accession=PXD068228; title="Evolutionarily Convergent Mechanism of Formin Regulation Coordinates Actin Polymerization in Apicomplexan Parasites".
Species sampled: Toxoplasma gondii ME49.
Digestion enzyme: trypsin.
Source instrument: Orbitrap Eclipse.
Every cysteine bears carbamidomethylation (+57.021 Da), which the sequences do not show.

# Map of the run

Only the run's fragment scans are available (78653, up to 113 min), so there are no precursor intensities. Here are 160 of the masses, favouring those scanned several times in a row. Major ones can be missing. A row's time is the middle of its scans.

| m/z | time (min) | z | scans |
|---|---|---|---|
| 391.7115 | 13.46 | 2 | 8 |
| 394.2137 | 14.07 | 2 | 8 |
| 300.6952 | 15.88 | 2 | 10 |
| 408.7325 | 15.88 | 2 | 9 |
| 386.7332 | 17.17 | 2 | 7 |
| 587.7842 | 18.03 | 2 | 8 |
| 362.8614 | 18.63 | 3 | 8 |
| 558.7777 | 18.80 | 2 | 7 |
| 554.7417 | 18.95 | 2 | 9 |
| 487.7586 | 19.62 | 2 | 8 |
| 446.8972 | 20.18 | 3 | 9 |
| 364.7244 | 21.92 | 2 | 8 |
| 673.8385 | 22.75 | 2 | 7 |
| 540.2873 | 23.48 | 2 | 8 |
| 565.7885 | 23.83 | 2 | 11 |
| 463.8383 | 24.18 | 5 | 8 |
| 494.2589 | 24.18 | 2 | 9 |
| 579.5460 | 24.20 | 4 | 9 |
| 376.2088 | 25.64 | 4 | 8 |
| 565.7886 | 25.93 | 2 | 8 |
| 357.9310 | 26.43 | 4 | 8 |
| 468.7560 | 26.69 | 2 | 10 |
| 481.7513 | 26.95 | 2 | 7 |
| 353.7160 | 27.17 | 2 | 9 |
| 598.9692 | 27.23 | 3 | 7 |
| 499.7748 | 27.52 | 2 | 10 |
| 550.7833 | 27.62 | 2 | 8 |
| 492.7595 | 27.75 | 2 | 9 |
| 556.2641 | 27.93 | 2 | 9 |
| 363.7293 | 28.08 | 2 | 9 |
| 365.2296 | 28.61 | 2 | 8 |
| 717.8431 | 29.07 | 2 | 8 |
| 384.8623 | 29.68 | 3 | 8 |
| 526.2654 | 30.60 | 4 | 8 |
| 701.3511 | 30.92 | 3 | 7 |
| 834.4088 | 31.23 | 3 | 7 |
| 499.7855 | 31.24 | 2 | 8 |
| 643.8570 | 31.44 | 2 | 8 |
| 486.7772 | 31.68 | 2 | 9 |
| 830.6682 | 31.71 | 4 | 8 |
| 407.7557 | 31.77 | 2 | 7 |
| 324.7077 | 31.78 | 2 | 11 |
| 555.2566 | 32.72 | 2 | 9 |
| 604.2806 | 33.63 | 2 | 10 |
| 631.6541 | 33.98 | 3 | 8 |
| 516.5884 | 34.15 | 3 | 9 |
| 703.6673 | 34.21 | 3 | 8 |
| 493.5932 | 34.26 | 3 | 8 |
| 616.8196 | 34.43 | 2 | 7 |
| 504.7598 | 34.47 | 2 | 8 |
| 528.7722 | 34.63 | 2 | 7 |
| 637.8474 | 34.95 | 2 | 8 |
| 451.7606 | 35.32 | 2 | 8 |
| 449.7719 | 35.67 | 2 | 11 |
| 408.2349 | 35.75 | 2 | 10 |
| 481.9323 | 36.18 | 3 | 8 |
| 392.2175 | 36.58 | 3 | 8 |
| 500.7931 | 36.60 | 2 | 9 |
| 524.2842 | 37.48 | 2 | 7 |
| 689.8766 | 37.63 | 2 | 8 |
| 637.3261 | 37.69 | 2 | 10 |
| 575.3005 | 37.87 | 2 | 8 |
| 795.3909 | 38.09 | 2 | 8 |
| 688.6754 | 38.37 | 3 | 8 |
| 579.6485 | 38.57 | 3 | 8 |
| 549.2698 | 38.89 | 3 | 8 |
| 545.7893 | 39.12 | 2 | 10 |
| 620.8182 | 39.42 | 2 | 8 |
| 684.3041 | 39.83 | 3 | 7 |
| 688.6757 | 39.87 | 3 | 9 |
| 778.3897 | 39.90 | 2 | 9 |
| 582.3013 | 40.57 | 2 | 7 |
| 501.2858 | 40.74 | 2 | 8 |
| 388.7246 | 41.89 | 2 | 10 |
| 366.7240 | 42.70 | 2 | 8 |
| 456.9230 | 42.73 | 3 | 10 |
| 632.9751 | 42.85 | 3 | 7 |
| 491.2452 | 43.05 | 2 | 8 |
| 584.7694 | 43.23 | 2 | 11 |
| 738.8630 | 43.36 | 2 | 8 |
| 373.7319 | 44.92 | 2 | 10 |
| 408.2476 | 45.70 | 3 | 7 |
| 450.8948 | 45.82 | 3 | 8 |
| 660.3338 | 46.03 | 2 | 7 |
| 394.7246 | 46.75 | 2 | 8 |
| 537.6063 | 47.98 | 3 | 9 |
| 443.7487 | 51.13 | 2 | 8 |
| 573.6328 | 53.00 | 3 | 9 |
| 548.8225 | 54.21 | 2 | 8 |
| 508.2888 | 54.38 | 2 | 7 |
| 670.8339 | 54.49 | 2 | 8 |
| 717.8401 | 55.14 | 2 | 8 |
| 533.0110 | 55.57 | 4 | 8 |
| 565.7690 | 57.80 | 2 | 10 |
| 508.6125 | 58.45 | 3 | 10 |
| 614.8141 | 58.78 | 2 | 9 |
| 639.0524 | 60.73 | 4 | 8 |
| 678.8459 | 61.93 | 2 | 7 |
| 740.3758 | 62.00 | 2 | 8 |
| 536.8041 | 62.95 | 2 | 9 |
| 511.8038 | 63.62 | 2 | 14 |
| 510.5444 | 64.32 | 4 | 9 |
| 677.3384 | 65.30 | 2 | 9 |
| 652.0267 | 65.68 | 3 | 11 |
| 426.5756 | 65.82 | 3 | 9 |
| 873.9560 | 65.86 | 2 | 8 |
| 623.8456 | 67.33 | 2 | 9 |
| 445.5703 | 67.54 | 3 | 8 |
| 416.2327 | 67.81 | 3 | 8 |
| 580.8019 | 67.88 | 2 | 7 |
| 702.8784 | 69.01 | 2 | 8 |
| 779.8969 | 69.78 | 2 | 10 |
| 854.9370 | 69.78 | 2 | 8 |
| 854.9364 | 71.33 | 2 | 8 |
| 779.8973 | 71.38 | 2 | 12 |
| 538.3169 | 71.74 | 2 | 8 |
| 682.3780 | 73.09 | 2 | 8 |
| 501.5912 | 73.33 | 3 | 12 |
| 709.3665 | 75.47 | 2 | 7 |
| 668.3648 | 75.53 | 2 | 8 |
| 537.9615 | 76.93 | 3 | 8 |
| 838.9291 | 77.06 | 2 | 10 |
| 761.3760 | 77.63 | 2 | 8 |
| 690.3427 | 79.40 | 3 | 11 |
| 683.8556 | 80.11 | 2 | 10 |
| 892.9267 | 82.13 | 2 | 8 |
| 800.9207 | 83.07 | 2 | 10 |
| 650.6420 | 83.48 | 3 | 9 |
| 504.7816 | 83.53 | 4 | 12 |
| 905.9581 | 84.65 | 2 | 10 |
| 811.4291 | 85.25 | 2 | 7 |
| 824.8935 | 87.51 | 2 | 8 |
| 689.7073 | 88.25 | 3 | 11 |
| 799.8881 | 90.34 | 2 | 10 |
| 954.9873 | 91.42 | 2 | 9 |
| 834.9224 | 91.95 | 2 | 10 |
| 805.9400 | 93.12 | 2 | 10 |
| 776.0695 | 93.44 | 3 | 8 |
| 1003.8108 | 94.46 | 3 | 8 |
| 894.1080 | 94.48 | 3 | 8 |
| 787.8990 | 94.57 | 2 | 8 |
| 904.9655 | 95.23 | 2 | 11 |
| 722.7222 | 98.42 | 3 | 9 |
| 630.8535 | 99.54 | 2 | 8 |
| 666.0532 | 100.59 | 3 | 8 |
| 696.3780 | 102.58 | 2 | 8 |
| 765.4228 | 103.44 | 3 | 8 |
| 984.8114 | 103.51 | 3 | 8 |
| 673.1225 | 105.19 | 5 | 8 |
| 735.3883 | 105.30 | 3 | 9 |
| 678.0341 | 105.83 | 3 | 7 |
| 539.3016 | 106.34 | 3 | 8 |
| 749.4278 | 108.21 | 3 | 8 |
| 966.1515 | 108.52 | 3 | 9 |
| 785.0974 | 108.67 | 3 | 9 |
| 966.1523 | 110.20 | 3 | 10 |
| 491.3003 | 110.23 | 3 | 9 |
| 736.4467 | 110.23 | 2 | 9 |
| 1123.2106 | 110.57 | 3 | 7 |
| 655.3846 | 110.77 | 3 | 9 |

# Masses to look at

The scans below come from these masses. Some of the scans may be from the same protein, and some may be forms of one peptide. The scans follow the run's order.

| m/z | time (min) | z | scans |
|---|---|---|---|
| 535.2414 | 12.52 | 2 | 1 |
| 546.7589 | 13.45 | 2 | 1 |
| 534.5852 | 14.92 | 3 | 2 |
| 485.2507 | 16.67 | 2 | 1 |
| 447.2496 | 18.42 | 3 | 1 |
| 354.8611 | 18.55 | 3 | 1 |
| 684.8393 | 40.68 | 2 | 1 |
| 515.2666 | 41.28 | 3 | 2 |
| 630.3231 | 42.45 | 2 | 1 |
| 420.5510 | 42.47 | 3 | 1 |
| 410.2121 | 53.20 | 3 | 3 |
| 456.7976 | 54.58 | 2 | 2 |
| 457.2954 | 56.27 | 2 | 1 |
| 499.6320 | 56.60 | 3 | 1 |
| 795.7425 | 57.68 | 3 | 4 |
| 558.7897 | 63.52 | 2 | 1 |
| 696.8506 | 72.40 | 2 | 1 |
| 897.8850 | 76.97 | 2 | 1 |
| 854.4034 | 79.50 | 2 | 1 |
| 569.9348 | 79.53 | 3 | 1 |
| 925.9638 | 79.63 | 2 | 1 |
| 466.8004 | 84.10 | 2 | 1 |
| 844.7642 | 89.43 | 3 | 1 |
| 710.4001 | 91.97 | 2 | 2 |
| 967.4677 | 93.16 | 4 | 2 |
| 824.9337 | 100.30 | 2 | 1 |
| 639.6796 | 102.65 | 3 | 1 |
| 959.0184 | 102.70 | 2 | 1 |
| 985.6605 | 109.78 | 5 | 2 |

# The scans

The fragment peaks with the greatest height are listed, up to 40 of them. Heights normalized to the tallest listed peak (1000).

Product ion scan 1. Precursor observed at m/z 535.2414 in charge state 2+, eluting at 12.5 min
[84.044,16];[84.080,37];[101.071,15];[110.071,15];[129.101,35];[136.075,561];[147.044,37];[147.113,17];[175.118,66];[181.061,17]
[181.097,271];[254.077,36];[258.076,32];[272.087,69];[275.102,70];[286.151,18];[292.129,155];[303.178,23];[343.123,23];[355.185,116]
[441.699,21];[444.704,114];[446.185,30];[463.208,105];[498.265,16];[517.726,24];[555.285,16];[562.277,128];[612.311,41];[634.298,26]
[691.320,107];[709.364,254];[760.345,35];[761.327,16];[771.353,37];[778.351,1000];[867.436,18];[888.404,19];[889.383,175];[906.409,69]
Peak annotations: 175.118 y(1) +R, 303.178 y(2) +Q, 463.208 y(3) +C, 562.277 y(4) +V, 691.320 y(5) +E, 778.351 y(6) +S, 906.409 y(7) +Q, 292.129 b(2) +YQ, 286.151 y(2)-NH3, 446.185 y(3)-NH3, 760.345 y(6)-H2O, 761.327 y(6)-NH3, 888.404 y(7)-H2O, 889.383 y(7)-NH3, 444.704 y(7)-H2O++, 275.102 b(2)-NH3, 84.044 Imm-E-H2O, 101.071 Imm-Q, 136.075 Imm-Y
Assignment: YQSEVCQR [99%]
From: Protein SEY1 homolog (TGME49_314970, S8G2I6)

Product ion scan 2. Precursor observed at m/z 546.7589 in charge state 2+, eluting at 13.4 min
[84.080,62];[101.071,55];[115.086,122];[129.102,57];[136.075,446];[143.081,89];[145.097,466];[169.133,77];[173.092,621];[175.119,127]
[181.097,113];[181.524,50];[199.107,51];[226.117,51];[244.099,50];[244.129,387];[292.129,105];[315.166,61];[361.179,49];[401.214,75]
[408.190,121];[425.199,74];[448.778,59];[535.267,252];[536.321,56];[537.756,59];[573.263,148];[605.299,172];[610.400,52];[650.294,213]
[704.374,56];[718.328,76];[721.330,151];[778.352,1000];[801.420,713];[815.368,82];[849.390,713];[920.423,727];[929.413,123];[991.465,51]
Peak annotations: 175.119 y(1) +R, 535.267 y(4) +CVT, 650.294 y(5) +D, 721.330 y(6) +A, 778.352 y(7) +G, 849.390 y(8) +A, 425.199 y(8)++, 920.423 y(9) +A, 991.465 y(10) +A, 173.092 b(2) +TA, 244.129 b(3) +A, 315.166 b(4) +A, 226.117 b(3)-H2O, 145.097 a(2), 537.756 precursor-H2O++, 115.086 internal AA-CO, 143.081 internal AA
Assignment: TAAAGADCVTR [99%]
From: Protein SEY1 homolog (TGME49_314970, S8G2I6)

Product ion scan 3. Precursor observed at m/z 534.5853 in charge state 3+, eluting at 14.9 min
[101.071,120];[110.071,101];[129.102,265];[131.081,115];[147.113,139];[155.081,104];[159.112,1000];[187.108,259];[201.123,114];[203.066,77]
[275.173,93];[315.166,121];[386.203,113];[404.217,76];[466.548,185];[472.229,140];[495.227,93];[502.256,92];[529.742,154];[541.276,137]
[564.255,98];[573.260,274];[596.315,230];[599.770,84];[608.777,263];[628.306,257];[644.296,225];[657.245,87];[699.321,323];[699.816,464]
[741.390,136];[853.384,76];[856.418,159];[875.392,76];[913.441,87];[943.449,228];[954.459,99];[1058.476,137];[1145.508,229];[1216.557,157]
Peak annotations: 147.113 y(1) +K, 275.173 y(2) +Q, 404.217 y(3) +E, 541.276 y(4) +H, 628.306 y(5) +S, 741.390 y(6) +L, 856.418 y(7) +D, 943.449 y(8) +S, 472.229 y(8)++, 1058.476 y(9) +D, 529.742 y(9)++, 1145.508 y(10) +S, 573.260 y(10)++, 1216.557 y(11) +A, 608.777 y(11)++, 644.296 y(12)++ +A, 187.108 b(2) +SV, 315.166 b(3) +Q, 386.203 b(4) +A, 599.770 b(12)++, 129.102 y(1)-H2O, 564.255 y(10)-H2O++, 699.321 y(13)-H2O++, 699.816 y(13)-NH3++, 159.112 a(2), 201.123 internal LS, 203.066 internal SD, 101.071 Imm-Q, 110.071 Imm-H
Assignment: SVQAASDSDLSHEQK [99%]
From: CDP-diacylglycerol--inositol 3-phosphatidyltransferase (TGME49_207710, A0A125YUF8)

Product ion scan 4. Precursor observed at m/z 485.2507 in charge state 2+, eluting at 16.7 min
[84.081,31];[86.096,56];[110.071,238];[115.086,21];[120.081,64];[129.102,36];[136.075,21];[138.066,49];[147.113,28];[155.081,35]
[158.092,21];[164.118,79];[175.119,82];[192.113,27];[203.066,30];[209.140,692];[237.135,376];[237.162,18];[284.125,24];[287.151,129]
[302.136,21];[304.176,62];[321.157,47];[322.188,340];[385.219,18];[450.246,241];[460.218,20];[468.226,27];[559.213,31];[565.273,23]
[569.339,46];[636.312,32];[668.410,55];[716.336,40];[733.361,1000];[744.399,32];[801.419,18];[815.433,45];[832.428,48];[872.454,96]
Peak annotations: 175.119 y(1) +R, 450.246 y(4) +GFA, 565.273 y(5) +D, 636.312 y(6) +A, 733.361 y(7) +P, 832.428 y(8) +V, 237.135 b(2) +HV, 158.092 y(1)-NH3, 716.336 y(7)-NH3, 209.140 a(2), 284.125 internal PAD, 110.071 Imm-H, 120.081 Imm-F
Assignment: HVPADGFAR [98%]
From: Protein SEY1 homolog (TGME49_314970, S8G2I6)

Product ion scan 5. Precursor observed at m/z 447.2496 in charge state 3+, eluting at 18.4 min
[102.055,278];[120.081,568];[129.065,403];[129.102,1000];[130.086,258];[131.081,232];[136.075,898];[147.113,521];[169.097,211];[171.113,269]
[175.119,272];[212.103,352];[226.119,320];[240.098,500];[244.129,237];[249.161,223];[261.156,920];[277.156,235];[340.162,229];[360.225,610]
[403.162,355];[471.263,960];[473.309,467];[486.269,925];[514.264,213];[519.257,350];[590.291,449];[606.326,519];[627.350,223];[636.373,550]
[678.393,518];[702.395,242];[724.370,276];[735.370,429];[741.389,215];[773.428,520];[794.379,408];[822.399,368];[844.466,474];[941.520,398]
Peak annotations: 147.113 y(1) +K, 486.269 y(4) +PNQ, 606.326 y(10)++, 514.264 b(4), 627.350 b(5) +L, 741.389 b(6) +N, 129.102 y(1)-H2O, 130.086 y(1)-NH3, 120.081 b(2)-H2O++, 724.370 b(6)-NH3, 340.162 internal PNQ, 102.055 Imm-E
Assignment: KQEQLNIPNQK [90%]; or KQEQLNIPQNK [5%]
From: Protein SEY1 homolog (TGME49_314970, S8G2I6)
Likely co-fragmented peptide: LGEVPAAGSRPSAK, charge 3, m/z 447.25; its peaks: 171.113 b(2), 702.395 y(7), 773.428 y(8), 844.466 y(9), 941.520 y(10)

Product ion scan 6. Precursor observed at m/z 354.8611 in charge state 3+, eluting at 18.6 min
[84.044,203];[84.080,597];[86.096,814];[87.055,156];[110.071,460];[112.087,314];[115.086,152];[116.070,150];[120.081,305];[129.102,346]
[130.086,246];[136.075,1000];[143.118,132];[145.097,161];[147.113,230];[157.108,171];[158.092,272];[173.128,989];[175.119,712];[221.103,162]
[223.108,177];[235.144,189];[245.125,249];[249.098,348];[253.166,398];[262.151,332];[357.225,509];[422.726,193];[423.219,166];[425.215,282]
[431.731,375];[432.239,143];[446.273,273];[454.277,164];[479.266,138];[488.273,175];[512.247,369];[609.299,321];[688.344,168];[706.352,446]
Peak annotations: 175.119 y(1) +R, 262.151 y(2) +S, 425.215 y(3) +Y, 512.247 y(4) +S, 609.299 y(5) +P, 706.352 y(6) +P, 431.731 y(7)++ +R, 488.273 y(8)++ +L, 357.225 b(3) +SLR, 454.277 b(4) +P, 157.108 y(1)-H2O, 158.092 y(1)-NH3, 245.125 y(2)-NH3, 688.344 y(6)-H2O, 422.726 y(7)-H2O++, 423.219 y(7)-NH3++, 479.266 y(8)-H2O++, 173.128 a(2), 86.096 Imm-L/I, 112.087 Imm-R-NH3, 136.075 Imm-Y
Assignment: SLRPPSYSR [99%]
From: Protein SEY1 homolog (TGME49_314970, S8G2I6)

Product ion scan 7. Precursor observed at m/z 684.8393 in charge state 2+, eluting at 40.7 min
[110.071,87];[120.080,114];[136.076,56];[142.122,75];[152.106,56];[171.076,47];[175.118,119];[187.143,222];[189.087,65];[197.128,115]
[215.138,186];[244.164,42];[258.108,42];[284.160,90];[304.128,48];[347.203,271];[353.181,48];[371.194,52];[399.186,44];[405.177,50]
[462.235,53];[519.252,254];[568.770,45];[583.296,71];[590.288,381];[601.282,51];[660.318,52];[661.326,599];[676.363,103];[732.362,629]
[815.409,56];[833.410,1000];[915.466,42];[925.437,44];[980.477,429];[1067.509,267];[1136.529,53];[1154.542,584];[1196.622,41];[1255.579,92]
Peak annotations: 175.118 y(1) +R, 347.203 y(3) +AT, 462.235 y(4) +D, 519.252 y(5) +G, 590.288 y(6) +A, 661.326 y(7) +A, 732.362 y(8) +A, 833.410 y(9) +T, 980.477 y(10) +F, 1067.509 y(11) +S, 1154.542 y(12) +S, 1255.579 y(13) +T, 215.138 b(2) +LT, 1136.529 y(12)-H2O, 568.770 y(12)-H2O++, 197.128 b(2)-H2O, 284.160 b(3)-H2O, 371.194 b(4)-H2O, 187.143 a(2), 171.076 internal TS-H2O, 189.087 internal TS, 120.080 Imm-F
Assignment: LTSSFTAAAGDATR [99%]
From: Protein SEY1 homolog (TGME49_314970, S8G2I6)

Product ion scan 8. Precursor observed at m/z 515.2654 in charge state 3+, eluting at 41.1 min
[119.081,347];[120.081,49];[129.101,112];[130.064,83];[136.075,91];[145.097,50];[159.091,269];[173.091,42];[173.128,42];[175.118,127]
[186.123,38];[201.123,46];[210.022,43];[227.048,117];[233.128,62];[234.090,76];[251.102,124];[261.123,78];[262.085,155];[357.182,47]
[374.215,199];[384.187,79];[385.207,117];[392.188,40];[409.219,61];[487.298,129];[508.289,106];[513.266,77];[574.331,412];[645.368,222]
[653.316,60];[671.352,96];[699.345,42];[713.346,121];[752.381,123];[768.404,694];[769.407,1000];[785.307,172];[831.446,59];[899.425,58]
Peak annotations: 175.118 y(1) +R, 374.215 y(3) +AQ, 487.298 y(4) +L, 574.331 y(5) +S, 645.368 y(6) +A, 831.446 y(7) +W, 713.346 b(7), 899.425 b(8) +W, 173.091 a(2), 159.091 Imm-W
Assignment: AEKPTGEWASLAQR [90%]
From: Protease prsW family protein (TGME49_215010, S8EZD4)

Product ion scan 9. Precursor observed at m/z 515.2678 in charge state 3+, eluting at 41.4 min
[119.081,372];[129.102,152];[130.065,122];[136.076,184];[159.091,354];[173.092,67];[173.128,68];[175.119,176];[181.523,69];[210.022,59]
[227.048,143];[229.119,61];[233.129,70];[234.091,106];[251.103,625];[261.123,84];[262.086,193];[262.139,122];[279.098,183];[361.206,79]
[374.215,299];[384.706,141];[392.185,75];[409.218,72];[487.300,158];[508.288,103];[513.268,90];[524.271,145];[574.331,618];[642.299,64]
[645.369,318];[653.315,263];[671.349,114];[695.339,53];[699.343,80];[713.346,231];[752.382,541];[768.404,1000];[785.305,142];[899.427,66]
Same precursor as scan 8 and at about the same time. The peaks in common include that scan's b(7), b(8), y(1), y(3), y(4), y(5) and y(6).
Peak annotations: 175.119 y(1) +R, 374.215 y(3) +AQ, 487.300 y(4) +L, 574.331 y(5) +S, 645.369 y(6) +A, 713.346 b(7), 899.427 b(8) +W, 695.339 b(7)-H2O, 173.092 a(2), 159.091 Imm-W
Assignment: AEKPTGEWASLAQR [90%]
From: Protease prsW family protein (TGME49_215010, S8EZD4)
Likely co-fragmented peptide: DYVEYVDK, charge 2, m/z 515.74; its peaks: 262.139 y(2), 279.098 b(2), 361.206 y(3), 524.271 y(4), 653.315 y(5), 752.382 y(6)

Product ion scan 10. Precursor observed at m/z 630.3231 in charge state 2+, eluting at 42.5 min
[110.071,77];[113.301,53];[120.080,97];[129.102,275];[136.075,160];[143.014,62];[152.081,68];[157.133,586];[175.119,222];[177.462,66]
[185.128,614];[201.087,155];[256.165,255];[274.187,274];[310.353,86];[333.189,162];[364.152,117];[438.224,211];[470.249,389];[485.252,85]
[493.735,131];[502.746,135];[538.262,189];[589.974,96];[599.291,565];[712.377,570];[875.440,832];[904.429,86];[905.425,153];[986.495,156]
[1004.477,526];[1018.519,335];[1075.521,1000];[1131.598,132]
Peak annotations: 175.119 y(1) +R, 333.189 y(3) +AS, 470.249 y(4) +H, 599.291 y(5) +E, 712.377 y(6) +L, 875.440 y(7) +Y, 438.224 y(7)++, 1004.477 y(8) +E, 502.746 y(8)++, 1075.521 y(9) +A, 538.262 y(9)++, 185.128 b(2) +AL, 256.165 b(3) +A, 493.735 y(8)-H2O++, 157.133 a(2), 201.087 internal AE, 364.152 internal AEY, 110.071 Imm-H, 136.075 Imm-Y
Assignment: ALAEYLEHASR [99%]
From: Protein SEY1 homolog (TGME49_314970, S8G2I6)

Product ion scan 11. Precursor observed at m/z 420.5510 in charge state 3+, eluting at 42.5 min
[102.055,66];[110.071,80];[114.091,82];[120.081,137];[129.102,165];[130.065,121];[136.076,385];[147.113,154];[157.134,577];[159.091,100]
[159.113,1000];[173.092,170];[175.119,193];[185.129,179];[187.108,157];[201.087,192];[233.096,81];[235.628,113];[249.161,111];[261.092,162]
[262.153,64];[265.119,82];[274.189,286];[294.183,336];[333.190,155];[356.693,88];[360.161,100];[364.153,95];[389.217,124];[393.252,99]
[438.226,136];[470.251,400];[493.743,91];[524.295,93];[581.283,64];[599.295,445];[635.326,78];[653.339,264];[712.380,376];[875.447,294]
Same neutral mass as scan 10, at another charge and at about the same time. Recurring here: that scan's b(2), y(1), y(3), y(4), y(5), y(6), y(7) and y(7)++.
Peak annotations: 175.119 y(1) +R, 262.153 y(2) +S, 333.190 y(3) +A, 470.251 y(4) +H, 235.628 y(4)++, 599.295 y(5) +E, 712.380 y(6) +L, 356.693 y(6)++, 875.447 y(7) +Y, 438.226 y(7)++, 185.129 b(2) +AL, 581.283 y(5)-H2O, 493.743 y(8)-H2O++, 157.134 a(2), 173.092 internal AE-CO, 201.087 internal AE, 364.153 internal AEY, 102.055 Imm-E, 110.071 Imm-H, 136.076 Imm-Y
Assignment: ALAEYLEHASR [99%]
From: Protein SEY1 homolog (TGME49_314970, S8G2I6)

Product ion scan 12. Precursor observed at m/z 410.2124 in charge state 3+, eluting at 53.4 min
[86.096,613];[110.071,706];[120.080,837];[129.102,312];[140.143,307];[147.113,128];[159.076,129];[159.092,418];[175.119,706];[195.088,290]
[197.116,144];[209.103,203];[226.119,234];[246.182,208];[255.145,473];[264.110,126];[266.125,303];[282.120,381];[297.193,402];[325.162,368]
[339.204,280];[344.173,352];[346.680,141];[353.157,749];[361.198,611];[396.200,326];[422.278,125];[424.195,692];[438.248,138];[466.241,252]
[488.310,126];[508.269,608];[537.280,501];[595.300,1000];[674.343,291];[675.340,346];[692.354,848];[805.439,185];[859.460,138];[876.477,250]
Peak annotations: 175.119 y(1) +R, 361.198 y(2) +W, 508.269 y(3) +F, 595.300 y(4) +S, 692.354 y(5) +P, 346.680 y(5)++, 805.439 y(6) +L, 876.477 y(7) +A, 159.076 b(2) +AS, 353.157 b(4) +GH, 424.195 b(5) +A, 537.280 b(6) +L, 344.173 y(2)-NH3, 674.343 y(5)-H2O, 325.162 a(4), 396.200 a(5), 195.088 internal GH, 209.103 internal HA, 264.110 internal SGH-H2O, 266.125 internal GHA, 282.120 internal SGH, 86.096 Imm-L/I, 110.071 Imm-H, 120.080 Imm-F, 159.092 Imm-W
Assignment: ASGHALPSFWR [99%]
From: Protease prsW family protein (TGME49_215010, S8EZD4)

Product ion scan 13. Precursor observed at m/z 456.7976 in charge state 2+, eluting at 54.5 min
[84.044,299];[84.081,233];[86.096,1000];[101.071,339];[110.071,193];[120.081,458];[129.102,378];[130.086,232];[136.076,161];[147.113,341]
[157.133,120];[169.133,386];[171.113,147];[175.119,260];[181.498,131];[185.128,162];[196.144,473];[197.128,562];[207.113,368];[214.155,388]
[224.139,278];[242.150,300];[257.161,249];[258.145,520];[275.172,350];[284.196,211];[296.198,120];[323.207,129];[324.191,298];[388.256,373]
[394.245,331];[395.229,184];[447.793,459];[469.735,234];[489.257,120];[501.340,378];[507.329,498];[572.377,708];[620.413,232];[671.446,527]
Peak annotations: 147.113 y(1) +K, 275.172 y(2) +Q, 388.256 y(3) +L, 501.340 y(4) +L, 572.377 y(5) +A, 671.446 y(6) +V, 242.150 b(2) +QL, 129.102 y(1)-H2O, 130.086 y(1)-NH3, 257.161 y(2)-H2O, 258.145 y(2)-NH3, 224.139 b(2)-H2O, 323.207 b(3)-H2O, 324.191 b(3)-NH3, 394.245 b(4)-H2O, 395.229 b(4)-NH3, 507.329 b(5)-H2O, 620.413 b(6)-H2O, 101.071 a(1), 214.155 a(2), 447.793 precursor-H2O++, 157.133 internal AL-CO, 171.113 internal VA, 185.128 internal AL, 284.196 internal LVA, 84.044 Imm-Q-NH3, 84.081 Imm-K-NH3, 86.096 Imm-L/I
Assignment: QLVALLQK [99%]
From: Protein SEY1 homolog (TGME49_314970, S8G2I6)

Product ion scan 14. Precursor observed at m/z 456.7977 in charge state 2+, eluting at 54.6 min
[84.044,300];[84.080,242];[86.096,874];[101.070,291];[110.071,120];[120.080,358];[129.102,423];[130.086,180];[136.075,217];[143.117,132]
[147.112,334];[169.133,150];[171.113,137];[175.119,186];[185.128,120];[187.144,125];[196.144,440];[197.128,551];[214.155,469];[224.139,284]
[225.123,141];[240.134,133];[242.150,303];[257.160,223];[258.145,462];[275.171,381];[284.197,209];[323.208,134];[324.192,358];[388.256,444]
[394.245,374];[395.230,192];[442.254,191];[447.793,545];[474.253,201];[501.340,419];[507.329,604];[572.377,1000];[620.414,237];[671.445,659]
The same precursor as scan 13 and at about the same time. Shared peaks include scan 13's b(2), y(1), y(2), y(3), y(4), y(5) and y(6).
Peak annotations: 147.112 y(1) +K, 275.171 y(2) +Q, 388.256 y(3) +L, 501.340 y(4) +L, 572.377 y(5) +A, 671.445 y(6) +V, 242.150 b(2) +QL, 129.102 y(1)-H2O, 130.086 y(1)-NH3, 257.160 y(2)-H2O, 258.145 y(2)-NH3, 224.139 b(2)-H2O, 225.123 b(2)-NH3, 323.208 b(3)-H2O, 324.192 b(3)-NH3, 394.245 b(4)-H2O, 395.230 b(4)-NH3, 507.329 b(5)-H2O, 620.414 b(6)-H2O, 101.070 a(1), 214.155 a(2), 447.793 precursor-H2O++, 143.117 internal VA-CO, 171.113 internal VA, 185.128 internal AL, 284.197 internal LVA, 84.044 Imm-Q-NH3, 84.080 Imm-K-NH3, 86.096 Imm-L/I
Assignment: QLVALLQK [99%]
From: Protein SEY1 homolog (TGME49_314970, S8G2I6)

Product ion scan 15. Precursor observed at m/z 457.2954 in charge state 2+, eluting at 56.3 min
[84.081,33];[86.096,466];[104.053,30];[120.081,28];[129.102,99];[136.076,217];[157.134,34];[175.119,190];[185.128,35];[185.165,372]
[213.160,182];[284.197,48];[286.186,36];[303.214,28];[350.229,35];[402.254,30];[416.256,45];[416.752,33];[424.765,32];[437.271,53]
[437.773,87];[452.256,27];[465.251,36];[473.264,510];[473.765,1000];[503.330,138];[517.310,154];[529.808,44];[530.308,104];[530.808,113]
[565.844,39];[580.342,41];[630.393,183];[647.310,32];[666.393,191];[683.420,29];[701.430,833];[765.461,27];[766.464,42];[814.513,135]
Peak annotations: 175.119 y(1) +R, 517.310 y(4) +TQL, 630.393 y(5) +L, 701.430 y(6) +A, 814.513 y(7) +L, 213.160 b(2) +VL, 284.197 b(3) +A, 683.420 y(6)-H2O, 185.165 a(2), 157.134 internal LA-CO, 185.128 internal LA, 86.096 Imm-L/I
Assignment: VLALTQLR [99%]
From: Protein SEY1 homolog (TGME49_314970, S8G2I6)

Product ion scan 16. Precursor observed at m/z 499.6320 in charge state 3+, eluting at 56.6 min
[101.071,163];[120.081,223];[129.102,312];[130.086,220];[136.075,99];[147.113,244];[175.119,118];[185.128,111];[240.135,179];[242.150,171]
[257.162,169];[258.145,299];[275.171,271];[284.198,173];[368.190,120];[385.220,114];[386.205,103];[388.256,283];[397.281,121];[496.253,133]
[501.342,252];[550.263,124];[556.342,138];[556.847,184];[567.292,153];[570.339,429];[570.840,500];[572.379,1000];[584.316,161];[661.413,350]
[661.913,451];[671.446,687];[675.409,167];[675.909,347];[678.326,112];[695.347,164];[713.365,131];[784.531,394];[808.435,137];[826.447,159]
Against scan 14, this peptide measures about 584.29 Da heavier. The peaks in common include that scan's y(1), y(2), y(3), y(4), y(5) and y(6). Moved by the same mass: that scan's b(2) to 826.447 (b(7) here).
Peak annotations: 147.113 y(1) +K, 275.171 y(2) +Q, 388.256 y(3) +L, 501.342 y(4) +L, 572.379 y(5) +A, 671.446 y(6) +V, 784.531 y(7) +L, 556.342 y(10)++ +QAQ, 258.145 b(2) +EK, 386.205 b(3) +Q, 713.365 b(6) +QAQ, 826.447 b(7) +L, 129.102 y(1)-H2O, 130.086 y(1)-NH3, 257.162 y(2)-H2O, 675.909 y(12)-NH3++, 240.135 b(2)-H2O, 368.190 b(3)-H2O, 496.253 b(4)-H2O, 567.292 b(5)-H2O, 695.347 b(6)-H2O, 808.435 b(7)-H2O, 185.128 internal AL, 242.150 internal QL, 284.198 internal LVA, 385.220 internal KQQ, 397.281 internal LVAL, 101.071 Imm-Q, 556.847 y(10)++ isotope
Assignment: EKQQAQLVALLQK [99%]
From: Protein SEY1 homolog (TGME49_314970, S8G2I6)

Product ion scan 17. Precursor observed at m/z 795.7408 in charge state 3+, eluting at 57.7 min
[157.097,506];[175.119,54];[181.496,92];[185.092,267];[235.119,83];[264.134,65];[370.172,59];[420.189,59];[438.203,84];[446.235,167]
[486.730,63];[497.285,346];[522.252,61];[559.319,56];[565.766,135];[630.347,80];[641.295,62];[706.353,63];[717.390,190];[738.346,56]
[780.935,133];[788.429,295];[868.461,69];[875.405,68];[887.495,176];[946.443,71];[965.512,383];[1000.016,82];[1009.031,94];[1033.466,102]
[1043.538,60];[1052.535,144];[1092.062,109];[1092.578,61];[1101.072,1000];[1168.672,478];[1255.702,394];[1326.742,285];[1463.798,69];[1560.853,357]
Peak annotations: 175.119 y(1) +R, 446.235 y(4) +PSS, 559.319 y(5) +L, 717.390 y(7) +SA, 788.429 y(8) +A, 887.495 y(9) +V, 1168.672 y(12) +PAL, 1255.702 y(13) +S, 1326.742 y(14) +A, 1463.798 y(15) +H, 1560.853 y(16) +P, 780.935 y(16)++, 965.512 y(20)++, 1009.031 y(21)++ +S, 1052.535 y(22)++ +S, 1101.072 y(23)++ +P, 185.092 b(2) +SP, 565.766 b(12)++, 1000.016 y(21)-H2O++, 1043.538 y(22)-H2O++, 1092.062 y(23)-H2O++, 264.134 b(3)-H2O, 438.203 b(5)-H2O, 157.097 a(2), 235.119 internal PH, 370.172 internal PSAN
Assignment: SPPSSPSANPHASPALVASALPSSR [99%]
From: Protease prsW family protein (TGME49_215010, S8EZD4)

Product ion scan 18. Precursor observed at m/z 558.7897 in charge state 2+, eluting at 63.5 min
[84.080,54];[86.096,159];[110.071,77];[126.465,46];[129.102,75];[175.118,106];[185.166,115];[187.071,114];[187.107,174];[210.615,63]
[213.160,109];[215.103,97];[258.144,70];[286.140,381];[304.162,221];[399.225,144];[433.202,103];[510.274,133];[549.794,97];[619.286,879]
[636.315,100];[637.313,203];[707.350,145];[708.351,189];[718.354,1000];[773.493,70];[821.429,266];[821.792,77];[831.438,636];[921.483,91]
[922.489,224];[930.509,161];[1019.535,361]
Peak annotations: 175.118 y(1) +R, 304.162 y(2) +E, 433.202 y(3) +E, 619.286 y(4) +W, 718.354 y(5) +V, 831.438 y(6) +L, 930.509 y(7) +V, 187.071 b(2) +AD, 286.140 b(3) +V, 399.225 b(4) +L, 258.144 a(3), 185.166 internal VL-CO, 187.107 internal DV-CO, 213.160 internal VL, 215.103 internal DV, 86.096 Imm-L/I
Assignment: ADVLVWEER [99%]
From: Protease prsW family protein (TGME49_215010, S8EZD4)

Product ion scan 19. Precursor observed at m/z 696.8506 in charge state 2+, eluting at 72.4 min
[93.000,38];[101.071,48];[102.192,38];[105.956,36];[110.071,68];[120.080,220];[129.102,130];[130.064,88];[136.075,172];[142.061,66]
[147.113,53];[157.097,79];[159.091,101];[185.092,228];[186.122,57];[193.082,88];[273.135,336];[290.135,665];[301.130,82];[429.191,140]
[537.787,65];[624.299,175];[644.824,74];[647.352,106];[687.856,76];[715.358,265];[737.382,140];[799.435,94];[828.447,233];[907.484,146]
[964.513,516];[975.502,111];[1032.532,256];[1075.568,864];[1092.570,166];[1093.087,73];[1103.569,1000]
Peak annotations: 193.082 y(2) +SS, 290.135 y(3) +P, 715.358 b(6), 828.447 b(7) +I, 975.502 b(8) +F, 1032.532 b(9) +G, 1103.569 b(10) +A, 1075.568 a(10), 157.097 internal PS-CO, 185.092 internal PS, 120.080 Imm-F
Assignment: RLVACDIFGAPSS [99%]
From: CDP-diacylglycerol--inositol 3-phosphatidyltransferase (TGME49_207710, A0A125YUF8)

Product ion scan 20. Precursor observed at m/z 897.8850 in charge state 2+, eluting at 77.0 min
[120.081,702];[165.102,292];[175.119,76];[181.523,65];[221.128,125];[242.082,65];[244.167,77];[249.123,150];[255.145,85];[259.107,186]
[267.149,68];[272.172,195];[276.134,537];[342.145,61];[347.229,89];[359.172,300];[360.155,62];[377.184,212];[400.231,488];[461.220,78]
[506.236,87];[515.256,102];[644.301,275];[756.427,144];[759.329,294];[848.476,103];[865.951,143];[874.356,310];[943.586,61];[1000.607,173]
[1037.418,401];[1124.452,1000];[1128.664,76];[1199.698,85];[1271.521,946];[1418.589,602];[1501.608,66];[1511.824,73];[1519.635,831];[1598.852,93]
Peak annotations: 175.119 y(1) +R, 272.172 y(2) +P, 400.231 y(3) +Q, 515.256 y(4) +D, 644.301 y(5) +E, 759.329 y(6) +D, 874.356 y(7) +D, 1037.418 y(8) +Y, 1124.452 y(9) +S, 1271.521 y(10) +F, 1418.589 y(11) +F, 1519.635 y(12) +T, 276.134 b(2) +FQ, 377.184 b(3) +T, 255.145 y(2)-NH3, 259.107 b(2)-NH3, 359.172 b(3)-H2O, 360.155 b(3)-NH3, 506.236 b(4)-H2O, 221.128 internal TF-CO, 249.123 internal TF, 120.081 Imm-F
Assignment: FQTFFSYDDEDQPR [99%]
From: Protein SEY1 homolog (TGME49_314970, S8G2I6)

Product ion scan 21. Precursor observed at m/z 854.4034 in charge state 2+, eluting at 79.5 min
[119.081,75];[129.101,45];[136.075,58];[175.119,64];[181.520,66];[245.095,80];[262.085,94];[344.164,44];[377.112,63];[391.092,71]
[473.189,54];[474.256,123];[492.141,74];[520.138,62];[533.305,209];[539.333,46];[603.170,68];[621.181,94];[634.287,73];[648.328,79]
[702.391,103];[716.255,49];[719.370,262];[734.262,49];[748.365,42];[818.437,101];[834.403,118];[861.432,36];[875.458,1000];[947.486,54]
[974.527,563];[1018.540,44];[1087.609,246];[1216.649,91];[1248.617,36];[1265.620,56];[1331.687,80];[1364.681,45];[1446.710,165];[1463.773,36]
Peak annotations: 175.119 y(1) +R, 533.305 y(5), 648.328 y(6) +D, 719.370 y(7) +A, 818.437 y(8) +V, 875.458 y(9) +G, 974.527 y(10) +V, 1087.609 y(11) +L, 1216.649 y(12) +E, 1331.687 y(13) +D, 1446.710 y(14) +D, 262.085 b(2) +TC, 377.112 b(3) +D, 492.141 b(4) +D, 621.181 b(5) +E, 734.262 b(6) +L, 603.170 b(5)-H2O, 716.255 b(6)-H2O, 391.092 internal CDD, 473.189 internal DDEL, 520.138 internal CDDE
Assignment: TCDDELVGVADSLASR [90%]
From: Protein SEY1 homolog (TGME49_314970, S8G2I6)

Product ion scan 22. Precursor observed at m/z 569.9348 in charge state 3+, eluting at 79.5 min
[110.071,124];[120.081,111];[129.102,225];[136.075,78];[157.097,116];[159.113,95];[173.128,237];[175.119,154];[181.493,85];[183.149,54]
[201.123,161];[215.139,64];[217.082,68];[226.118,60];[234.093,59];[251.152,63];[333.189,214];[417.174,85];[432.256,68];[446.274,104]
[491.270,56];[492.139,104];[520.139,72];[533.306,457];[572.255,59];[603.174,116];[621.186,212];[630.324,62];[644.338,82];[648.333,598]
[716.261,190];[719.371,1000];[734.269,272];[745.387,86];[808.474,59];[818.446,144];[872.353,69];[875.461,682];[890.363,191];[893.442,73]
The same neutral mass as scan 21, at another charge and at about the same time. Recurring here: scan 21's b(5), b(6), y(1), y(5), y(6), y(7), y(8) and y(9).
Peak annotations: 175.119 y(1) +R, 333.189 y(3) +AS, 446.274 y(4) +L, 533.306 y(5) +S, 648.333 y(6) +D, 719.371 y(7) +A, 818.446 y(8) +V, 875.461 y(9) +G, 492.139 b(4), 621.186 b(5) +E, 734.269 b(6) +L, 890.363 b(8) +VG, 630.324 y(6)-H2O, 603.174 b(5)-H2O, 716.261 b(6)-H2O, 872.353 b(8)-H2O, 234.093 a(2), 129.102 internal VG-CO, 157.097 internal VG, 173.128 internal SL-CO, 201.123 internal SL, 520.139 internal CDDE
Assignment: TCDDELVGVADSLASR [99%]
From: Protein SEY1 homolog (TGME49_314970, S8G2I6)

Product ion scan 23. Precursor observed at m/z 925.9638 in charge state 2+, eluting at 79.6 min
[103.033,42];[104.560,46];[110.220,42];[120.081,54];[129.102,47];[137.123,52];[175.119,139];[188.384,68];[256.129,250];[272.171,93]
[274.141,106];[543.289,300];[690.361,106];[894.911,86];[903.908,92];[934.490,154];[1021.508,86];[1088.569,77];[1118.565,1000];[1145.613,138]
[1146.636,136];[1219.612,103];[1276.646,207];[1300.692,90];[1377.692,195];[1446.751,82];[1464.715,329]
Peak annotations: 175.119 y(1) +R, 272.171 y(2) +P, 543.289 y(5) +PSS, 690.361 y(6) +F, 934.490 y(8) +PF, 1021.508 y(9) +S, 1118.565 y(10) +P, 1219.612 y(11) +T, 1276.646 y(12) +G, 1377.692 y(13) +T, 1464.715 y(14) +S, 274.141 b(3) +SSV, 256.129 b(3)-H2O, 120.081 Imm-F
Assignment: SSVLSTGTPSPFFPSSPR [90%]
From: AP2 domain transcription factor APVIIb-1/ADA2-B (APVIIB1, S8GM57)

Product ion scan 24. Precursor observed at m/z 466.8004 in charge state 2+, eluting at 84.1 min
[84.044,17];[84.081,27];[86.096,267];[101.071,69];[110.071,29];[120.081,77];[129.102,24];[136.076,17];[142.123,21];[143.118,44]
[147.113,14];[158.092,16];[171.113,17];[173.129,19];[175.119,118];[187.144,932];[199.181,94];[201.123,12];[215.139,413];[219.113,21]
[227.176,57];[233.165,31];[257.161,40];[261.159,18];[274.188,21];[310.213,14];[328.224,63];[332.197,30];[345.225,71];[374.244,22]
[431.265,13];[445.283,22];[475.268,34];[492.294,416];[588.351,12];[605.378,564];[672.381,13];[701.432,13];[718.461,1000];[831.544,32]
Peak annotations: 175.119 y(1) +R, 274.188 y(2) +V, 345.225 y(3) +A, 492.294 y(4) +F, 605.378 y(5) +L, 718.461 y(6) +L, 831.544 y(7) +L, 215.139 b(2) +TL, 328.224 b(3) +L, 158.092 y(1)-NH3, 257.161 y(2)-NH3, 475.268 y(4)-NH3, 588.351 y(5)-NH3, 701.432 y(6)-NH3, 310.213 b(3)-H2O, 187.144 a(2), 143.118 internal AV-CO, 171.113 internal AV, 199.181 internal LL-CO, 219.113 internal FA, 227.176 internal LL, 233.165 internal LF-CO, 261.159 internal LF, 332.197 internal LFA, 374.244 internal LLF, 431.265 internal LFAV, 445.283 internal LLFA, 86.096 Imm-L/I, 120.081 Imm-F
Assignment: TLLLFAVR [99%]
From: Protein SEY1 homolog (TGME49_314970, S8G2I6)

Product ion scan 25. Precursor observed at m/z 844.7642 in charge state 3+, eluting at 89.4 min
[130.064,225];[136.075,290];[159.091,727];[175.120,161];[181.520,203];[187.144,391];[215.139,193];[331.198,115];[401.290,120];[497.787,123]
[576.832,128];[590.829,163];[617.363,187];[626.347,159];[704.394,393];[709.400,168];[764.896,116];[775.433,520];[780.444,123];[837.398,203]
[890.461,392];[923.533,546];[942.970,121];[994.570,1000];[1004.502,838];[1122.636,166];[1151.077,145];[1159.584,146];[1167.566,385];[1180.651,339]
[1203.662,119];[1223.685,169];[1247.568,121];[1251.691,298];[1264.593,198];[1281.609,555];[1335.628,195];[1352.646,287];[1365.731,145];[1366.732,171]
Peak annotations: 175.120 y(1) +R, 401.290 y(3) +LL, 617.363 y(5) +SE, 704.394 y(6) +S, 775.433 y(7) +A, 890.461 y(8) +D, 1004.502 y(9) +N, 1167.566 y(10) +Y, 1281.609 y(11) +N, 1352.646 y(12) +A, 1159.584 y(21)++, 215.139 b(2) +TL, 923.533 b(9), 994.570 b(10) +A, 497.787 b(10)++, 1180.651 b(11) +W, 590.829 b(11)++, 1251.691 b(12) +A, 626.347 b(12)++, 1365.731 b(13) +N, 764.896 b(14)++ +Y, 1264.593 y(11)-NH3, 1335.628 y(12)-NH3, 1151.077 y(21)-NH3++, 187.144 a(2), 1223.685 a(12), 136.075 Imm-Y, 159.091 Imm-W, 1366.732 b(13) isotope
Assignment: TLAGRPVLDAWANYNDASSELLR [99%]
From: Protein SEY1 homolog (TGME49_314970, S8G2I6)

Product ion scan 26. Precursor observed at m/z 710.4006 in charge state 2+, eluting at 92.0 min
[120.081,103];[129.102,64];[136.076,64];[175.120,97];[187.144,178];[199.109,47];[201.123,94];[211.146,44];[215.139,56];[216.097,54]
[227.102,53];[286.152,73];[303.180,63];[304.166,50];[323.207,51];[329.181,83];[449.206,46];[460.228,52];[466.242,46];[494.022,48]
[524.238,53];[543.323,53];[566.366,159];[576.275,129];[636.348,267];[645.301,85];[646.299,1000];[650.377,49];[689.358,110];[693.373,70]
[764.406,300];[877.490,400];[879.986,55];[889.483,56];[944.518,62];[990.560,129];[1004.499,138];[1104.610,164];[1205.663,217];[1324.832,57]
Peak annotations: 175.120 y(1) +R, 303.180 y(3) +GA, 466.242 y(4) +Y, 636.348 y(6) +GL, 764.406 y(7) +Q, 877.490 y(8) +L, 1104.610 y(10) +NL, 1205.663 y(11) +T, 215.139 b(2) +TL, 286.152 y(3)-NH3, 187.144 a(2), 216.097 internal TN, 329.181 internal LTN, 136.076 Imm-Y
Assignment: TLTNLLQGLYGAR [99%]
From: CDP-diacylglycerol--inositol 3-phosphatidyltransferase (TGME49_207710, A0A125YUF8)

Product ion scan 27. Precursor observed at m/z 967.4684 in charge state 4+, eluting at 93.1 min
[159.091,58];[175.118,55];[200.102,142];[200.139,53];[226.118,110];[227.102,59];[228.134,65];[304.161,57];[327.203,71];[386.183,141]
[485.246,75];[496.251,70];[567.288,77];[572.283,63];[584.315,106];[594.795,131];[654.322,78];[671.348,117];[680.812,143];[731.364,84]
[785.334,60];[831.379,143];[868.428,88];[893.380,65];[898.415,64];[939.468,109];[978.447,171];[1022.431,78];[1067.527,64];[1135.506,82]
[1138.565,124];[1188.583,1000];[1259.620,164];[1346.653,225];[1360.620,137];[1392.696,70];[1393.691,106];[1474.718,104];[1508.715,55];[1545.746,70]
Peak annotations: 175.118 y(1) +R, 584.315 y(5), 671.348 y(6) +S, 831.379 y(7) +C, 978.447 y(8) +F, 1188.583 y(10) +PL, 594.795 y(10)++, 1259.620 y(11) +A, 1346.653 y(12) +S, 1474.718 y(13) +Q, 1545.746 y(14) +A, 200.102 b(2) +AQ, 386.183 b(3) +W, 485.246 b(4) +V, 572.283 b(5) +S, 868.428 b(8) +PQA, 939.468 b(9) +A, 1067.527 b(10) +Q, 1138.565 b(11) +A, 567.288 y(5)-NH3, 654.322 y(6)-NH3, 226.118 internal PQ, 227.102 internal PE, 496.251 internal PQAAQ, 159.091 Imm-W
Assignment: AQWVSPQAAQAPETGGDDLLAGSAAQSAPLFCSPSPQR [90%]
From: Protease prsW family protein (TGME49_215010, S8EZD4)

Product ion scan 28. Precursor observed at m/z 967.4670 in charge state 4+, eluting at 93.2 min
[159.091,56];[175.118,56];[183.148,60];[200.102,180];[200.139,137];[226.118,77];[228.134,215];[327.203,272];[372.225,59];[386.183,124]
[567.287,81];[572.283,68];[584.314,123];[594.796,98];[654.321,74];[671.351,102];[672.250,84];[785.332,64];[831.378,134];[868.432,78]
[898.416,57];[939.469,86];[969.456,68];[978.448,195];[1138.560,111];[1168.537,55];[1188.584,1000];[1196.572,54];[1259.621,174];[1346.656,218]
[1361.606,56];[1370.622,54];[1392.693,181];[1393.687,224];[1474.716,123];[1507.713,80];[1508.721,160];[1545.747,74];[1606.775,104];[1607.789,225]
The same precursor as scan 27 and at about the same time. Recurring here: that scan's y(7), y(8), y(10), y(10)++, y(11), y(12), y(13) and y(14).
Peak annotations: 175.118 y(1) +R, 584.314 y(5), 671.351 y(6) +S, 831.378 y(7) +C, 978.448 y(8) +F, 1188.584 y(10) +PL, 594.796 y(10)++, 1259.621 y(11) +A, 1346.656 y(12) +S, 1474.716 y(13) +Q, 1545.747 y(14) +A, 200.102 b(2) +AQ, 386.183 b(3) +W, 572.283 b(5) +VS, 868.432 b(8) +PQA, 939.469 b(9) +A, 1138.560 b(11) +QA, 567.287 y(5)-NH3, 654.321 y(6)-NH3, 226.118 internal PQ, 159.091 Imm-W
Assignment: AQWVSPQAAQAPETGGDDLLAGSAAQSAPLFCSPSPQR [90%]
From: Protease prsW family protein (TGME49_215010, S8EZD4)

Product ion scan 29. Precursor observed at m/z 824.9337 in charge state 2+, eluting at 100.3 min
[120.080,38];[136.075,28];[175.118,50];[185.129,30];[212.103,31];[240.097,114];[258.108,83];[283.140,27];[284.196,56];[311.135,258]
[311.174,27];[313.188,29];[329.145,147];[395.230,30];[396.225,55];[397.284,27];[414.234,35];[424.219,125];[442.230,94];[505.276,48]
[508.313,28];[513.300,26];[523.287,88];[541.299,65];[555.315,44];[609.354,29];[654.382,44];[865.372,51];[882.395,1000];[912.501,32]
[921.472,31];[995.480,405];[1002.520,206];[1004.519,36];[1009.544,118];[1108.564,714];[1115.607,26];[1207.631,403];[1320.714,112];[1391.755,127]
Peak annotations: 175.118 y(1) +R, 882.395 y(7), 995.480 y(8) +L, 1108.564 y(9) +L, 1207.631 y(10) +V, 1320.714 y(11) +L, 1391.755 y(12) +A, 258.108 b(2) +EQ, 329.145 b(3) +A, 442.230 b(4) +L, 541.299 b(5) +V, 654.382 b(6) +L, 865.372 y(7)-NH3, 240.097 b(2)-H2O, 311.135 b(3)-H2O, 424.219 b(4)-H2O, 523.287 b(5)-H2O, 414.234 a(4), 513.300 a(5), 185.129 internal AL, 284.196 internal ALV, 313.188 internal QAL, 397.284 internal ALVL, 120.080 Imm-F
Assignment: EQALVLLPTFACMR [99%]
From: Protein SEY1 homolog (TGME49_314970, S8G2I6)

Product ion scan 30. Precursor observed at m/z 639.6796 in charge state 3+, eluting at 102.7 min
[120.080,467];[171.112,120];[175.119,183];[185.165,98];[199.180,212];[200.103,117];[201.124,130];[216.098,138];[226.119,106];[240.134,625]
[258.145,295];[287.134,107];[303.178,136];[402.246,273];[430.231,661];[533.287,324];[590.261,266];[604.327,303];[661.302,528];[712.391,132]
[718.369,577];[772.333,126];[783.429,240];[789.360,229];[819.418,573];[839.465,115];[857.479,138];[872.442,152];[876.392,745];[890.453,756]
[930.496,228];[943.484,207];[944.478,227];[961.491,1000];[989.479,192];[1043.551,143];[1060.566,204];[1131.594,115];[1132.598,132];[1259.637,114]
Peak annotations: 175.119 y(1) +R, 303.178 y(2) +Q, 402.246 y(3) +V, 533.287 y(4) +M, 604.327 y(5) +A, 718.369 y(6) +N, 819.418 y(7) +T, 890.453 y(8) +A, 961.491 y(9) +A, 1060.566 y(10) +V, 1131.594 y(11) +A, 258.145 b(3) +ASV, 857.479 b(10), 872.442 y(8)-H2O, 943.484 y(9)-H2O, 944.478 y(9)-NH3, 240.134 b(3)-H2O, 839.465 b(10)-H2O, 171.112 internal LG, 200.103 internal GAA, 201.124 internal LS, 216.098 internal TN, 287.134 internal ATN, 1132.598 y(11) isotope
Assignment: ASVLSSLGAAVAATNAMVQR [99%]
From: Protein SEY1 homolog (TGME49_314970, S8G2I6)
Likely co-fragmented peptide: LLEQVEAFLSQACPGEK, charge 3, m/z 640.32; its peaks: 430.231 y(4), 590.261 y(5), 661.302 y(6), 712.391 b(6), 783.429 b(7), 789.360 y(7), 876.392 y(8), 930.496 b(8), 989.479 y(9)

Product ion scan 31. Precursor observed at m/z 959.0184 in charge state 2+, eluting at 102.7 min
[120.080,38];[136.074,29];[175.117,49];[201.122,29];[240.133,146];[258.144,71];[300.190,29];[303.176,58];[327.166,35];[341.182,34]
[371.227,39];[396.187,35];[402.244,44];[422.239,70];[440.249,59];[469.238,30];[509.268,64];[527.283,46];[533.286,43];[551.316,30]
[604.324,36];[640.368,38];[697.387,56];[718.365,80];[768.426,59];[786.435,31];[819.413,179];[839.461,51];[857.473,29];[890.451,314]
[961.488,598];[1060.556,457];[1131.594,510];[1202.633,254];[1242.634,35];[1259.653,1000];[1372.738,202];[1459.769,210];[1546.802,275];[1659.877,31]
Same neutral mass as scan 30, in a different charge state and at about the same time. The peaks in common include that scan's y(4), y(5), y(6), y(7), y(8), y(9), y(10) and y(11).
Peak annotations: 175.117 y(1) +R, 303.176 y(2) +Q, 402.244 y(3) +V, 533.286 y(4) +M, 604.324 y(5) +A, 718.365 y(6) +N, 819.413 y(7) +T, 890.451 y(8) +A, 961.488 y(9) +A, 1060.556 y(10) +V, 1131.594 y(11) +A, 1202.633 y(12) +A, 1259.653 y(13) +G, 1372.738 y(14) +L, 1459.769 y(15) +S, 1546.802 y(16) +S, 1659.877 y(17) +L, 258.144 b(3) +ASV, 371.227 b(4) +L, 786.435 b(9), 857.473 b(10) +A, 1242.634 y(13)-NH3, 240.133 b(3)-H2O, 440.249 b(5)-H2O, 527.283 b(6)-H2O, 640.368 b(7)-H2O, 697.387 b(8)-H2O, 768.426 b(9)-H2O, 839.461 b(10)-H2O, 201.122 internal LS, 300.190 internal SVL
Assignment: ASVLSSLGAAVAATNAMVQR [99%]
From: Protein SEY1 homolog (TGME49_314970, S8G2I6)

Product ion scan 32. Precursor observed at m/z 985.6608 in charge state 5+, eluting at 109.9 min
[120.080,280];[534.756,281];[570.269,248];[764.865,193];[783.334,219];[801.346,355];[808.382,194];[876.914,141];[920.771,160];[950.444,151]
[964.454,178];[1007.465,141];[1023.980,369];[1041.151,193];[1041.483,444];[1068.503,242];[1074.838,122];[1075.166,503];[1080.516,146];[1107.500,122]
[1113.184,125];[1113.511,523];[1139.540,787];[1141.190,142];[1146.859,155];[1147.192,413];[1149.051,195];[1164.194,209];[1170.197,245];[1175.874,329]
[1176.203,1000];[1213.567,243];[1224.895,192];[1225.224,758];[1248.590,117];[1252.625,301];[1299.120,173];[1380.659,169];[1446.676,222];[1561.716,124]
Peak annotations: no assignments
Assignment: no reliable match

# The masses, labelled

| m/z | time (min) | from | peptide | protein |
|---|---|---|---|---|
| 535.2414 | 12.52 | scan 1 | YQSEVCQR | Protein SEY1 homolog (S8G2I6) |
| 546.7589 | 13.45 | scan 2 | TAAAGADCVTR | Protein SEY1 homolog (S8G2I6) |
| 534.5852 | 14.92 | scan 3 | SVQAASDSDLSHEQK | CDP-diacylglycerol--inositol 3-phosphatidyltransferase (A0A125YUF8) |
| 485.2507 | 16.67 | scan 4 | HVPADGFAR | Protein SEY1 homolog (S8G2I6) |
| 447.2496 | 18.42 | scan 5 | KQEQLNIPNQK | Protein SEY1 homolog (S8G2I6) |
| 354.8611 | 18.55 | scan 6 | SLRPPSYSR | Protein SEY1 homolog (S8G2I6) |
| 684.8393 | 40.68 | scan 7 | LTSSFTAAAGDATR | Protein SEY1 homolog (S8G2I6) |
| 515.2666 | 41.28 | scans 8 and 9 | AEKPTGEWASLAQR | Protease prsW family protein (S8EZD4) |
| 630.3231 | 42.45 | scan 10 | ALAEYLEHASR | Protein SEY1 homolog (S8G2I6) |
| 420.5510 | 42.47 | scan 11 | ALAEYLEHASR | Protein SEY1 homolog (S8G2I6) |
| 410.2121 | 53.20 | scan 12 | ASGHALPSFWR | Protease prsW family protein (S8EZD4) |
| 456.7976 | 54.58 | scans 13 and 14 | QLVALLQK | Protein SEY1 homolog (S8G2I6) |
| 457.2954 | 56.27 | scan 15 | VLALTQLR | Protein SEY1 homolog (S8G2I6) |
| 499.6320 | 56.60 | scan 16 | EKQQAQLVALLQK | Protein SEY1 homolog (S8G2I6) |
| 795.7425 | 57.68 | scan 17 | SPPSSPSANPHASPALVASALPSSR | Protease prsW family protein (S8EZD4) |
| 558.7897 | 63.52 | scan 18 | ADVLVWEER | Protease prsW family protein (S8EZD4) |
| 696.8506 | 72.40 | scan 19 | RLVACDIFGAPSS | CDP-diacylglycerol--inositol 3-phosphatidyltransferase (A0A125YUF8) |
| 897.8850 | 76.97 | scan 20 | FQTFFSYDDEDQPR | Protein SEY1 homolog (S8G2I6) |
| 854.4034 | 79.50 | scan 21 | TCDDELVGVADSLASR | Protein SEY1 homolog (S8G2I6) |
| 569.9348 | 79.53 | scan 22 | TCDDELVGVADSLASR | Protein SEY1 homolog (S8G2I6) |
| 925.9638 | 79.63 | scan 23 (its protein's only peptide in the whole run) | SSVLSTGTPSPFFPSSPR | APVIIB1 (rests on one peptide) |
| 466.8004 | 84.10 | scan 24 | TLLLFAVR | Protein SEY1 homolog (S8G2I6) |
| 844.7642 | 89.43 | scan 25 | TLAGRPVLDAWANYNDASSELLR | Protein SEY1 homolog (S8G2I6) |
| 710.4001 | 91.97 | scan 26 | TLTNLLQGLYGAR | CDP-diacylglycerol--inositol 3-phosphatidyltransferase (A0A125YUF8) |
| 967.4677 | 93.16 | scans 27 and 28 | AQWVSPQAAQAPETGGDDLLAGSAAQSAPLFCSPSPQR | Protease prsW family protein (S8EZD4) |
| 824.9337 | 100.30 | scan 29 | EQALVLLPTFACMR | Protein SEY1 homolog (S8G2I6) |
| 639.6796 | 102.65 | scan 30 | ASVLSSLGAAVAATNAMVQR | Protein SEY1 homolog (S8G2I6) |
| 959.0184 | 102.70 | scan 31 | ASVLSSLGAAVAATNAMVQR | Protein SEY1 homolog (S8G2I6) |
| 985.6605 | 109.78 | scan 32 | unlabelled | - |

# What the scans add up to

- Scans 1, 2, 4, 5, 6, 7, 10, 11, 13, 14, 15, 16, 20, 21, 22, 24, 25, 29, 30 and 31: 16 peptides of Protein SEY1 homolog (TGME49_314970, S8G2I6). These scans cover residues 184-191, 265-282, 293-303, 316-335, 354-372, 408-444, 491-519, 534-544, 581-588, 606-619 and 638-651 of its 893 residues.
- Scans 3, 19 and 26: 3 peptides of CDP-diacylglycerol--inositol 3-phosphatidyltransferase (TGME49_207710, A0A125YUF8). These scans cover residues 28-42 and 233-258 of its 258 residues.
- Scans 8, 9, 12, 17, 18, 27 and 28: 5 peptides of Protease prsW family protein (TGME49_215010, S8EZD4). These scans cover residues 157-181, 693-703, 804-841, 867-875 and 908-921 of its 921 residues.